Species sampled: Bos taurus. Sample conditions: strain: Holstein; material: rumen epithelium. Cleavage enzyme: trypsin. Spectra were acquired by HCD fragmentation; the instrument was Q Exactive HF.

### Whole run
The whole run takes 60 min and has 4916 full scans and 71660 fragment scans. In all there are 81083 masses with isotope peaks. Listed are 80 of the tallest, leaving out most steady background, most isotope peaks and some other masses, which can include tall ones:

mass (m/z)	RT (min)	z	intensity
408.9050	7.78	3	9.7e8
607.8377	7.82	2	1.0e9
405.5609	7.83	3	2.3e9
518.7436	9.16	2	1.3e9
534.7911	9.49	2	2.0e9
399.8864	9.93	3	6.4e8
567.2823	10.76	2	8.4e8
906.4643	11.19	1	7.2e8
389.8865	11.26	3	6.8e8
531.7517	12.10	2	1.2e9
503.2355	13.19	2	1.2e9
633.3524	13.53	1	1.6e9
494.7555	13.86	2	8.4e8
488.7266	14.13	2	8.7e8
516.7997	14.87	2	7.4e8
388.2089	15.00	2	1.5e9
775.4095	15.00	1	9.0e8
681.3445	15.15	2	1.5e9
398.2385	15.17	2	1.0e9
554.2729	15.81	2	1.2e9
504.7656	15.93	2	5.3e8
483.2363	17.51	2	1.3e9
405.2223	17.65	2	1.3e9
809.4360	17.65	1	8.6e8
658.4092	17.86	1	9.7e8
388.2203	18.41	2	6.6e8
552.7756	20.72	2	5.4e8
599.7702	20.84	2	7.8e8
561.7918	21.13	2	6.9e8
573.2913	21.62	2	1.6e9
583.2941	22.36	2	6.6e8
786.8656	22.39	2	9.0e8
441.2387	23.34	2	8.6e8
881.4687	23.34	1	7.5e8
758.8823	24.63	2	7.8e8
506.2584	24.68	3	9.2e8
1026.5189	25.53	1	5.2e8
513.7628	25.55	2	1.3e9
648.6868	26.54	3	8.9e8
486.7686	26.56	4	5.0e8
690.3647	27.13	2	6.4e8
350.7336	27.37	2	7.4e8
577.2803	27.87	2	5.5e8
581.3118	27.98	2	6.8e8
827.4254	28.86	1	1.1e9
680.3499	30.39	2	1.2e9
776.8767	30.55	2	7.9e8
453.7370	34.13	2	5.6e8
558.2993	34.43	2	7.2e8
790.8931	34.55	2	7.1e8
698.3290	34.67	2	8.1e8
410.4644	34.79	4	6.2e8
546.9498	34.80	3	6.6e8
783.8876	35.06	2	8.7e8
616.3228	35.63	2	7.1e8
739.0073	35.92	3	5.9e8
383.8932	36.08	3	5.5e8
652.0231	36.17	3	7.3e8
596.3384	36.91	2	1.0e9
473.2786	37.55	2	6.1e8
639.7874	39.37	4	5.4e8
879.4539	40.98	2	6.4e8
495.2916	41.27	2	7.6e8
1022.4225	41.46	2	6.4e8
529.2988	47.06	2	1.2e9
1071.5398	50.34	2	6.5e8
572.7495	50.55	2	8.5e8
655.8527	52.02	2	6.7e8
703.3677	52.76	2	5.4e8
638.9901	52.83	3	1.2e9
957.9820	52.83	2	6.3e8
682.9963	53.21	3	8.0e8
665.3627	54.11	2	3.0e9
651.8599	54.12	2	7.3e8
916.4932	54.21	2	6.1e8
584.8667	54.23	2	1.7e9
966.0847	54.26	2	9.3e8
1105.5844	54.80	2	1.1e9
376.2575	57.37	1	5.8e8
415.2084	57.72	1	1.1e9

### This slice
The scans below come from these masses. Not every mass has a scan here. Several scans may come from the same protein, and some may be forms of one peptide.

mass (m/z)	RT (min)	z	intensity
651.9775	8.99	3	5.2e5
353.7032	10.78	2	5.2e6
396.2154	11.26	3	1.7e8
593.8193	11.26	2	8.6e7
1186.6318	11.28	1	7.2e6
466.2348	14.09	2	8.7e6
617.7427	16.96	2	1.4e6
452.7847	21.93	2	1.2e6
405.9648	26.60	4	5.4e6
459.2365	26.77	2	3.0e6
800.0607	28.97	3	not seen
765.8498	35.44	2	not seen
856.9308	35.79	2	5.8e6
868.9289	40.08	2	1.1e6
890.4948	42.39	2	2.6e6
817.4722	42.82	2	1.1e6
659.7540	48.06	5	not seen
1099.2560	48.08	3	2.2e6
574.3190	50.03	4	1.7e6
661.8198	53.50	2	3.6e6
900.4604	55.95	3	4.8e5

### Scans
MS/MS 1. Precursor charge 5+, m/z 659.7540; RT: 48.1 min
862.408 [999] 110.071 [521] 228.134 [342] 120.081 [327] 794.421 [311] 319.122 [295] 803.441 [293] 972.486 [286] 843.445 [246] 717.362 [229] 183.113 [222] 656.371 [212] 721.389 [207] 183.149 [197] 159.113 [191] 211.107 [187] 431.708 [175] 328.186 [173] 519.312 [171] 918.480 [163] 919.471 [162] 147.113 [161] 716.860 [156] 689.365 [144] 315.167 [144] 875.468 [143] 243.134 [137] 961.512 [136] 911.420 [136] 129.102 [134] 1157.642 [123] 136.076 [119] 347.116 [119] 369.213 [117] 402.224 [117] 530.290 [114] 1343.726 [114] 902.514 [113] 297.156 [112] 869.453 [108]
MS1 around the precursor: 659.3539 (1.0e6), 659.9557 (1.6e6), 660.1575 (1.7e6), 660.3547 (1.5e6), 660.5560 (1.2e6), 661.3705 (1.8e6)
Possible peptides: {"LNSVQSSERPLFLVHPIEGSTTVFHSLATK": 0.90}
Peak identities: 110.071 (immonium H) | 120.081 (immonium F) | 129.102 (y1-H2O) | 147.113 (y1) | 211.107 (b2-NH3) | 228.134 (b2) | 297.156 (b3-H2O) | 315.167 (b3) | 402.224 (y7^2) | 519.312 (y5) | 656.371 (y6) | 794.421 (y15^2) | 803.441 (y7) | 902.514 (y8)

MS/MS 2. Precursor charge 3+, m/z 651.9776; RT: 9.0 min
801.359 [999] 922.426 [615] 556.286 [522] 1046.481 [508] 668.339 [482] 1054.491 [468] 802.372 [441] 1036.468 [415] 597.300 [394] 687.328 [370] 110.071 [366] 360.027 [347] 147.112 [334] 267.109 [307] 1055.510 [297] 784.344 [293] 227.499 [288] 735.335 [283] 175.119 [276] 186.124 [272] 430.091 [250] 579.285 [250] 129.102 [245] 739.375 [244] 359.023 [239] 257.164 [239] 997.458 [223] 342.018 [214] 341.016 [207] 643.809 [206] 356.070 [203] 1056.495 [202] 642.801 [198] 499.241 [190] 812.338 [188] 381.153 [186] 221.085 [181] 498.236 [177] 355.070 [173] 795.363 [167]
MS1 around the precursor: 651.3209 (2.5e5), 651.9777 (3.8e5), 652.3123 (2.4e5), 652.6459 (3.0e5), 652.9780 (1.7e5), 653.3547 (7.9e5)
Possible peptides: {"ASTHTVAASGGGGVNMGSHQK": 0.99}
Peak identities: 110.071 (immonium H) | 129.102 (y1-H2O) | 147.112 (y1) | 498.236 (b5) | 499.241 (b12^2) | 556.286 (y5) | 579.285 (b6-H2O) | 597.300 (b6) | 643.809 (y14^2) | 668.339 (b7) | 687.328 (y6) | 739.375 (b8) | 784.344 (y7-NH3) | 801.359 (y7) | 922.426 (b11-H2O) | 997.458 (b12) | 1036.468 (b13-H2O) | 1054.491 (b13)

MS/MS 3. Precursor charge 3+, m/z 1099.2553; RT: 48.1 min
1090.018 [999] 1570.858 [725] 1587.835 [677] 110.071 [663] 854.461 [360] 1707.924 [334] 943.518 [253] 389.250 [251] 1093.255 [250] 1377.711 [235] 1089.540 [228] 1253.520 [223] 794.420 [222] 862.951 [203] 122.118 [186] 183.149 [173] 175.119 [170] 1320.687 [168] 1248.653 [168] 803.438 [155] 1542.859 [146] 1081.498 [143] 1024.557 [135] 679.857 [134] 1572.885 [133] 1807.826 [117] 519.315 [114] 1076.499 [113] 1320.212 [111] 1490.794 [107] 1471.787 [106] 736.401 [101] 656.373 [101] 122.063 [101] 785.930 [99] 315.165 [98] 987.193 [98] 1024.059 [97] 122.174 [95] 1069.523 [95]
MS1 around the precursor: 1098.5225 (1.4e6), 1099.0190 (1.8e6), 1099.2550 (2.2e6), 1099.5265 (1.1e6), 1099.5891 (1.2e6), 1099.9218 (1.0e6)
Possible peptides: {"LNSVQSSERPLFLVHPIEGSTTVFHSLATK picked at isotope +1": 0.90}
Peak identities: 110.071 (immonium H) | 315.165 (b3) | 519.315 (y5) | 656.373 (y6) | 679.857 (b12^2) | 736.401 (b13^2) | 785.930 (b14^2) | 794.420 (y15^2) | 803.438 (y7) | 854.461 (b15^2) | 862.951 (y16^2) | 1024.059 (b18^2) | 1024.557 (b18^2 13C) | 1093.255 (parent-NH3^3) | 1248.653 (y12) | 1320.212 (b24^2) | 1377.711 (y13) | 1471.787 (b13) | 1490.794 (y14) | 1542.859 (a14) | 1570.858 (b14) | 1587.835 (y15) | 1707.924 (b15)

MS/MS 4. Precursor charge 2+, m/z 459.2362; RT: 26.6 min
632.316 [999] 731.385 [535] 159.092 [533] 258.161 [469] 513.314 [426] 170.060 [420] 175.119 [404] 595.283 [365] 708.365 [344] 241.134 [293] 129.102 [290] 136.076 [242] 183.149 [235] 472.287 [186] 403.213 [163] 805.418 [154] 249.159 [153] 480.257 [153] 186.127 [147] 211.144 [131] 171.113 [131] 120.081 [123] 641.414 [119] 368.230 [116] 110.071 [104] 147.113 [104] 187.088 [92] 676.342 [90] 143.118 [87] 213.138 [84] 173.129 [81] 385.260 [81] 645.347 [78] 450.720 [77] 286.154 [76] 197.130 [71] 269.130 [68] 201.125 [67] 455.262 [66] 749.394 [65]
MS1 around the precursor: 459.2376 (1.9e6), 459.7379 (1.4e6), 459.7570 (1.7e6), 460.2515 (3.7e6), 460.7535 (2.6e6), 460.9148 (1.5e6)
Possible peptides: {"WVC[Carbamidomethyl]SPLR": 0.99}
Peak identities: 159.092 (immonium W) | 175.119 (y1) | 183.149 (int(PL-CO)) | 211.144 (int(PL)) | 258.161 (a2) | 286.154 (b2) | 368.230 (y3-NH3) | 385.260 (y3) | 450.720 (parent-NH3^2) | 455.262 (y4-NH3) | 472.287 (y4) | 632.316 (y5) | 731.385 (y6)

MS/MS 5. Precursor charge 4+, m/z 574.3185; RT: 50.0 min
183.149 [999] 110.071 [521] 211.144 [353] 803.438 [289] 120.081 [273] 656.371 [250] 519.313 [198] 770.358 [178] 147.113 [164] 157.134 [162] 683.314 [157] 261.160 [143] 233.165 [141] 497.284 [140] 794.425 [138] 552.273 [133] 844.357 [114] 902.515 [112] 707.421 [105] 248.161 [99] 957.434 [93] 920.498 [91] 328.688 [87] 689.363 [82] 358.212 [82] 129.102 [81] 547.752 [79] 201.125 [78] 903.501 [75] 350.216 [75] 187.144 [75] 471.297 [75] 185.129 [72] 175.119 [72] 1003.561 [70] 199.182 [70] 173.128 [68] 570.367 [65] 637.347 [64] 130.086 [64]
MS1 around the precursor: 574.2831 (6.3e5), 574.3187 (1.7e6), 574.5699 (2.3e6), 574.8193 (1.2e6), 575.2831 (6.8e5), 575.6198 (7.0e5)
Relative to scan 1, this peptide measures about 1000.49 Da lighter. Recurring here: scan 1's y1, y5, y6, y7, y8 and y15^2.
Possible peptides: {"PLFLVHPIEGSTTVFHSLATK": 0.99}
Peak identities: 110.071 (immonium H) | 120.081 (immonium F) | 129.102 (y1-H2O) | 130.086 (y1-NH3) | 147.113 (y1) | 157.134 (int(LA-CO)) | 173.128 (int(TV-CO)) | 183.149 (a2) | 185.129 (int(LA)) | 201.125 (int(TV)) | 211.144 (b2) | 233.165 (int(LF-CO)) | 248.161 (y2) | 261.160 (int(LF)) | 328.688 (y6^2) | 350.216 (int(LVH)) | 358.212 (b3) | 471.297 (b4) | 497.284 (int(FLVH)) | 519.313 (y5) | 570.367 (b5) | 637.347 (b12-H2O^2) | 656.371 (y6) | 689.363 (y13^2) | 707.421 (b6) | 794.425 (y15^2) | 803.438 (y7) | 902.515 (y8) | 1003.561 (y9)

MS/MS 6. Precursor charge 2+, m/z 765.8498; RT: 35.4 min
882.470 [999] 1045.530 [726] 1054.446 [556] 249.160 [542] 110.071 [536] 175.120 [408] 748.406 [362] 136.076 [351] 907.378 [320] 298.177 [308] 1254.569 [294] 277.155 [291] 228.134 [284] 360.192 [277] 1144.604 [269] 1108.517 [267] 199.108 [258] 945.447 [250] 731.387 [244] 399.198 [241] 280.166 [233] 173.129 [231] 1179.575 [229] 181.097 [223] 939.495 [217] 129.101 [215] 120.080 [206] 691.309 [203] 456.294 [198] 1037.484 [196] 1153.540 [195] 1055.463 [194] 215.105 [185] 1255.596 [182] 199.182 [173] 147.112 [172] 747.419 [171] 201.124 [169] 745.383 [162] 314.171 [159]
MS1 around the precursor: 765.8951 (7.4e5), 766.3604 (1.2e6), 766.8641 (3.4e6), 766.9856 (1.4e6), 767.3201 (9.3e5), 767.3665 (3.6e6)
Possible peptides: {"LYTVFTDYEHDK": 0.90}
Peak identities: 110.071 (immonium H) | 120.080 (immonium F) | 129.101 (y1-H2O) | 136.076 (immonium Y) | 147.112 (y1) | 249.160 (a2) | 277.155 (b2) | 360.192 (b3-H2O) | 399.198 (y3) | 691.309 (y5) | 907.378 (y7) | 1054.446 (y8) | 1254.569 (y10)

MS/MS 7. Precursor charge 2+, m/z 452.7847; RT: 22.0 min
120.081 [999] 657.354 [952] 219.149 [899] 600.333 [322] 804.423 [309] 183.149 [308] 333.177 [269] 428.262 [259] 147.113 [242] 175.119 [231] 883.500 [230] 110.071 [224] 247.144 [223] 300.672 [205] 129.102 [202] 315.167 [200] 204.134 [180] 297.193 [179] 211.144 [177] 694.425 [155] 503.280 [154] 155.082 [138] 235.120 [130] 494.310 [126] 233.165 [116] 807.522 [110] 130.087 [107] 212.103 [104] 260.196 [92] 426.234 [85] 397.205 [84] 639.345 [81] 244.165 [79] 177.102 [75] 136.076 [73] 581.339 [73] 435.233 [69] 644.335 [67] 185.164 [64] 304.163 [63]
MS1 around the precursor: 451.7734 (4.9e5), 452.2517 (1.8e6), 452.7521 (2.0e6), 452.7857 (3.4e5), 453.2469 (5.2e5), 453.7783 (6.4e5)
Possible peptides: {"PLISPHIK": 0.99}
Peak identities: 110.071 (immonium H) | 129.102 (y1-H2O) | 130.087 (y1-NH3) | 147.113 (y1) | 183.149 (a2) | 211.144 (b2) | 260.196 (y2) | 494.310 (y4) | 581.339 (y5) | 694.425 (y6) | 807.522 (y7)

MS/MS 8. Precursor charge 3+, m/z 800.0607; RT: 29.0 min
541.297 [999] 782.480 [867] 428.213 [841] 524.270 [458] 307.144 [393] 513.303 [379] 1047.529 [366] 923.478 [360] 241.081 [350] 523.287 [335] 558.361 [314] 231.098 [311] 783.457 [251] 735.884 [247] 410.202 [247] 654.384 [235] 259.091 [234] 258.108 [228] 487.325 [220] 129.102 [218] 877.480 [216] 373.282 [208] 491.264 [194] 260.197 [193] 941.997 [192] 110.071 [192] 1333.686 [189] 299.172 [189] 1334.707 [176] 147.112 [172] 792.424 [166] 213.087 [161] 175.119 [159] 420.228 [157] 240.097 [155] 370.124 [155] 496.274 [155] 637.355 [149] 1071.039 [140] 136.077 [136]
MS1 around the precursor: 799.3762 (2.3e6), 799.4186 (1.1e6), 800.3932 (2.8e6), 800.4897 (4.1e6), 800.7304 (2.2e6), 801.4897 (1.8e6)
Possible peptides: {"EEEQEAVLHGTKPTQMVALC[Carbamidomethyl]K": 0.99}
Peak identities: 110.071 (immonium H) | 129.102 (y1-H2O) | 147.112 (y1) | 231.098 (a2) | 241.081 (b2-H2O) | 259.091 (b2) | 307.144 (y2) | 370.124 (b3-H2O) | 420.228 (y3) | 428.213 (int(QEAV)) | 491.264 (y4) | 524.270 (y9^2) | 735.884 (y13^2) | 792.424 (y14^2) | 877.480 (y16^2) | 941.997 (y17^2) | 1047.529 (y9) | 1333.686 (y12)

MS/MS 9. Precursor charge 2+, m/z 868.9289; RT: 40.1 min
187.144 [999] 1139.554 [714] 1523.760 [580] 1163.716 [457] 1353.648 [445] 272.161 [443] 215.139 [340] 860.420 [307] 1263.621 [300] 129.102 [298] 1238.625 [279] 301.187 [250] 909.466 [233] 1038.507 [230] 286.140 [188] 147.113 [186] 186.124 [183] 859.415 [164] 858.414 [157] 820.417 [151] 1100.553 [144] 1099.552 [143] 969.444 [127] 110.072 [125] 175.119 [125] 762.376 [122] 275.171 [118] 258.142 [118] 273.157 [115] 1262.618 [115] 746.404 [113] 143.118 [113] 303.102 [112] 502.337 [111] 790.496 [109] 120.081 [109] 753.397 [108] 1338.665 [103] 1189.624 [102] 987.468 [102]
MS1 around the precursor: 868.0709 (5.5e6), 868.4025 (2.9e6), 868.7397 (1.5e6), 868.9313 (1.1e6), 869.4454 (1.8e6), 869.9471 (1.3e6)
Possible peptides: {"VGMSVYIQGVASEHMK picked at isotope +1": 0.85}
Peak identities: 110.072 (immonium H) | 129.102 (a2) | 147.113 (y1) | 858.414 (y8) | 859.415 (parent-H2O^2) | 860.420 (b8-H2O) | 969.444 (y9-NH3) | 1099.552 (y10) | 1100.553 (y10 13C) | 1262.618 (y11) | 1263.621 (y11 13C)

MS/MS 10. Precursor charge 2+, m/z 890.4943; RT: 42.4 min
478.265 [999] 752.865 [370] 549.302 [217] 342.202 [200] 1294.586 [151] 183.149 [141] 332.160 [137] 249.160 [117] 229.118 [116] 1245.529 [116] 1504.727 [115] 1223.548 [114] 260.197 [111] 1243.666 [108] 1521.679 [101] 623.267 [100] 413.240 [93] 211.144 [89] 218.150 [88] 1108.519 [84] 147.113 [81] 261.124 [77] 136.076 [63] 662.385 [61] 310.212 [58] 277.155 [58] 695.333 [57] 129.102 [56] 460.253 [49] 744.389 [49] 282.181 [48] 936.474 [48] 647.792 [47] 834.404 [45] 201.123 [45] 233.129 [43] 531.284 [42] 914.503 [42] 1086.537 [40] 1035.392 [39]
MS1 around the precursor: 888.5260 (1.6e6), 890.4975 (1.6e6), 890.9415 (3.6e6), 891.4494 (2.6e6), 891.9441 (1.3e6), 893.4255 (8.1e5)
Possible peptides: {"VAATVELIVQSHAGLDR picked at isotope +1": 0.60}
Peak identities: 460.253 (y4) | 531.284 (y5)

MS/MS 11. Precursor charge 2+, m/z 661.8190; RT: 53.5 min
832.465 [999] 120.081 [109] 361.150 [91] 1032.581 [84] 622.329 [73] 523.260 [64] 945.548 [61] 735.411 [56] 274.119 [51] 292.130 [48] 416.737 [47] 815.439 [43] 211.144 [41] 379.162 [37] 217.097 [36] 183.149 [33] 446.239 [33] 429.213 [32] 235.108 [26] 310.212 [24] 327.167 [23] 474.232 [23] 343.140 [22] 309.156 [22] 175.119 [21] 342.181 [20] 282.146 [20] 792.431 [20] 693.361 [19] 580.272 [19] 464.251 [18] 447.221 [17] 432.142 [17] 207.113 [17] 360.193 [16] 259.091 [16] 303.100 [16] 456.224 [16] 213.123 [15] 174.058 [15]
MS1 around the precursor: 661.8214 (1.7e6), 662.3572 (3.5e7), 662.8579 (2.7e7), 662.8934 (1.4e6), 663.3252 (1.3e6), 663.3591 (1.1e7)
Possible peptides: {"[Acetyl]-MEEVVITGMSGK": 0.90}
Peak identities: 174.058 (b1) | 303.100 (b2) | 432.142 (b3) | 580.272 (y6) | 693.361 (y7) | 792.431 (y8)
Looks chimeric with: GSFSLPLVFNSR, charge 2, m/z 662.36; its peaks: 175.119 (y1) | 292.130 (b3) | 379.162 (b4) | 523.260 (y4) | 622.329 (y5) | 735.411 (y6) | 832.465 (y7) | 945.548 (y8) | 1032.581 (y9)

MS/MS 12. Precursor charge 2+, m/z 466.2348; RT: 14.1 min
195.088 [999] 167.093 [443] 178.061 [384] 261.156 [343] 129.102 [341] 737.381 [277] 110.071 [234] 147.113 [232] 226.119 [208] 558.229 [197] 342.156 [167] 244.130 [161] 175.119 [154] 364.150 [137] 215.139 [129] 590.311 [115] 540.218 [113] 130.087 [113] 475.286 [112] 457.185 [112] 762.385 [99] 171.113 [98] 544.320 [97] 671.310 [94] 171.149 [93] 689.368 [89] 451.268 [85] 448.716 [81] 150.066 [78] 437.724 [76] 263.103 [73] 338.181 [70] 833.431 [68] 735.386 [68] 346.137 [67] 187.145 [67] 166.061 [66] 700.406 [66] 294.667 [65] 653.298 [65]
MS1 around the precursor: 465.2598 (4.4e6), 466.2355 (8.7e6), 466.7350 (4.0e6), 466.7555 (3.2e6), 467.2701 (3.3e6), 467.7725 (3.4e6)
Possible peptides: {"GHFDTLNK": 0.99}
Peak identities: 110.071 (immonium H) | 129.102 (y1-H2O) | 130.087 (y1-NH3) | 147.113 (y1) | 167.093 (a2) | 187.145 (int(TL-CO)) | 195.088 (b2) | 215.139 (int(TL)) | 244.130 (y2-NH3) | 261.156 (y2) | 263.103 (int(FD)) | 342.156 (b3) | 346.137 (int(FDT-H2O)) | 364.150 (int(FDT)) | 437.724 (y7^2) | 457.185 (b4) | 475.286 (y4) | 540.218 (b5-H2O) | 558.229 (b5) | 590.311 (y5) | 653.298 (b6-H2O) | 671.310 (b6) | 737.381 (y6)

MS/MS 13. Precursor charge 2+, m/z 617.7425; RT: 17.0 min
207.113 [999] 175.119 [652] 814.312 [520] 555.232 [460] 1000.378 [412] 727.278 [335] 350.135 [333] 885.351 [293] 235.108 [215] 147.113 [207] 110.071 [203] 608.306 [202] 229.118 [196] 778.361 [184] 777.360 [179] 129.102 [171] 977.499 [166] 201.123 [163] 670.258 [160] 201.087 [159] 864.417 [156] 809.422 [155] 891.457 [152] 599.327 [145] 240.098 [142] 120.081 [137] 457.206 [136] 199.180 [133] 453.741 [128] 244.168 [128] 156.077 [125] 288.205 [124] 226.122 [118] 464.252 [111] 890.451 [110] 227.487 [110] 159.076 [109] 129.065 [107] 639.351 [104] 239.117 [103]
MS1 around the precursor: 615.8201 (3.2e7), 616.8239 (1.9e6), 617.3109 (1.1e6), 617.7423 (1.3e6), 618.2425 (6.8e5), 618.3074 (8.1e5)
Possible peptides: {"SFDASGN[Deamidated]GYC[Carbamidomethyl]R": 0.99}
Peak identities: 120.081 (immonium F) | 159.076 (int(AS)) | 175.119 (y1) | 207.113 (a2) | 235.108 (b2) | 350.135 (b3) | 555.232 (y4) | 670.258 (y5) | 727.278 (y6) | 814.312 (y7) | 885.351 (y8) | 1000.378 (y9)

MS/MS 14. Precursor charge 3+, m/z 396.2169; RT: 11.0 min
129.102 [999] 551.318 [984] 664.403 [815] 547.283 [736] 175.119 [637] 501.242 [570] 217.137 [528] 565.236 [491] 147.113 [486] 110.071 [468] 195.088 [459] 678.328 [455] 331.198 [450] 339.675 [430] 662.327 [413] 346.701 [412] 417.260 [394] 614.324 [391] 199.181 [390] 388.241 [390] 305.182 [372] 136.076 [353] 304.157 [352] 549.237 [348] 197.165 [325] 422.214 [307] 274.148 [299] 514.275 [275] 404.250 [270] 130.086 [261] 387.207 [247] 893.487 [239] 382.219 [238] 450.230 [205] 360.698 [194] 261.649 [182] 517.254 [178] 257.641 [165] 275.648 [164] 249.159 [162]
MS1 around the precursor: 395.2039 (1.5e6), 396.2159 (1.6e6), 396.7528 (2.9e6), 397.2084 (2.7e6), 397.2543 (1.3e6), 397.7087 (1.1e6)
Possible peptides: {"VGHFDTLNKR": 0.90}
Peak identities: 110.071 (immonium H) | 129.102 (a2) | 175.119 (y1) | 417.260 (y3) | 893.487 (y7)
Looks chimeric with: KIFVGTK, charge 2, m/z 396.75; its peaks: 147.113 (y1) | 305.182 (y3) | 404.250 (y4) | 551.318 (y5) | 664.403 (y6)

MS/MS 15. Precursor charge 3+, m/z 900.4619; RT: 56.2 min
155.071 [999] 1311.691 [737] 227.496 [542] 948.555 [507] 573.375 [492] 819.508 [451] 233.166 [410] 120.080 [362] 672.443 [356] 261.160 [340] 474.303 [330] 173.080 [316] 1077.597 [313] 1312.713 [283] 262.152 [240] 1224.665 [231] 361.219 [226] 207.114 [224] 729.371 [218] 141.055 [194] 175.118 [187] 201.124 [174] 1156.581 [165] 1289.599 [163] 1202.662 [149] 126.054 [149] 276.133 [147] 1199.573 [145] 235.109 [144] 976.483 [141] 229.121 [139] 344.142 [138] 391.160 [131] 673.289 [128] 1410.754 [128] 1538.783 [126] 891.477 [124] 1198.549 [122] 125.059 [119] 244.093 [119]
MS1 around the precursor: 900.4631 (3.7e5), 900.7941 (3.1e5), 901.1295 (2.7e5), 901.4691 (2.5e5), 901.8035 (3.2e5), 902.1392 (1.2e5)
Possible peptides: {"IFQDLDADKDGAVSFEEFVVLVSR": 0.99}
Peak identities: 120.080 (immonium F) | 175.118 (y1) | 201.124 (int(DL-CO)) | 207.114 (int(SF-CO)) | 229.121 (int(DL)) | 233.166 (a2) | 235.109 (int(SF)) | 244.093 (int(QD)) | 261.160 (b2) | 262.152 (y2) | 276.133 (int(FQ)) | 361.219 (y3) | 391.160 (int(FQD)) | 474.303 (y4) | 573.375 (y5) | 672.443 (y6) | 819.508 (y7) | 891.477 (y16^2) | 948.555 (y8) | 1077.597 (y9) | 1224.665 (y10) | 1289.599 (b12) | 1311.691 (y11) | 1410.754 (y12)

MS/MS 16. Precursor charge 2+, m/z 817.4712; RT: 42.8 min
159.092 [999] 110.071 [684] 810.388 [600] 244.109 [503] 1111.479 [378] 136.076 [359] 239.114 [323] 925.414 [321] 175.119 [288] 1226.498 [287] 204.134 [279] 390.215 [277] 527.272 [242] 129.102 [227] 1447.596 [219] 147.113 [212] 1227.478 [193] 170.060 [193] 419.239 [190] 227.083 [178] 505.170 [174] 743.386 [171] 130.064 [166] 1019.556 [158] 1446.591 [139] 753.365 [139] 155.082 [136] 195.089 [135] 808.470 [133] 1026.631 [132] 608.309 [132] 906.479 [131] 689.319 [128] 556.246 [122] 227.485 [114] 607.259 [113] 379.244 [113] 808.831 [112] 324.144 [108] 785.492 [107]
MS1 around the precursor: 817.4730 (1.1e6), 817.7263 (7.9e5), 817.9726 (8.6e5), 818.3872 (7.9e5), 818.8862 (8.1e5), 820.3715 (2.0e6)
Possible peptides: {"HTQQIIQGIQQLVK": 0.90}
Peak identities: 110.071 (immonium H) | 129.102 (y1-H2O) | 147.113 (y1) | 239.114 (b2) | 785.492 (y7) | 808.470 (parent-H2O^2) | 906.479 (b8) | 1019.556 (b9) | 1026.631 (y9)

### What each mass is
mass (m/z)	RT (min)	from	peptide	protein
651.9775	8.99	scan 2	ASTHTVAASGGGGVNMGSHQK	ADD3
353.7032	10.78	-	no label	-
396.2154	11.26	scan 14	VGHFDTLNKR	S100A12
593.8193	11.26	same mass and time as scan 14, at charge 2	VGHFDTLNKR	S100A12
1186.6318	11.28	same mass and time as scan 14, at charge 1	VGHFDTLNKR	S100A12
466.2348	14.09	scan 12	GHFDTLNK	S100A12
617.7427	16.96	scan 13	SFDASGN[Deamidated]GYC[Carbamidomethyl]R	a variant or close relative of FASN
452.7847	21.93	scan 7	PLISPHIK	FASN
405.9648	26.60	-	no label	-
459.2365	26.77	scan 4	WVC[Carbamidomethyl]SPLR	FASN
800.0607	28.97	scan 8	EEEQEAVLHGTKPTQMVALC[Carbamidomethyl]K	FASN
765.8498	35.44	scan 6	LYTVFTDYEHDK	PNPT1
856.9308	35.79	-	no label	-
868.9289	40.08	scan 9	VGMSVYIQGVASEHMK picked at isotope +1	LGALS4
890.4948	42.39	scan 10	VAATVELIVQSHAGLDR picked at isotope +1 (uncertain)	FASN, if the peptide is right
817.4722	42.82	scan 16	HTQQIIQGIQQLVK	PNPT1
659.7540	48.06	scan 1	LNSVQSSERPLFLVHPIEGSTTVFHSLATK	FASN
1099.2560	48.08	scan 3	LNSVQSSERPLFLVHPIEGSTTVFHSLATK picked at isotope +1	FASN
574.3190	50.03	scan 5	PLFLVHPIEGSTTVFHSLATK	FASN
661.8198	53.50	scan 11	[Acetyl]-MEEVVITGMSGK	FASN
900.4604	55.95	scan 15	IFQDLDADKDGAVSFEEFVVLVSR	S100A12

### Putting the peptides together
- Scans 1, 3, 4, 5, 7, 8, 11 and 13: 7 peptides of Fatty acid synthase (FASN, Q71SP7) or of its close relatives. Scan 10 may belong here too.
- Scans 6 and 16: 2 peptides of Polyribonucleotide nucleotidyltransferase 1, mitochondrial (PNPT1, A0AAA9T7E7). These scans cover residues 238-251 and 282-293 of its 770 residues.
- Scans 12, 14 and 15: 3 peptides of Protein S100-A12 (S100A12, P79105). These scans cover residues 22-31 and 57-80 of its 92 residues.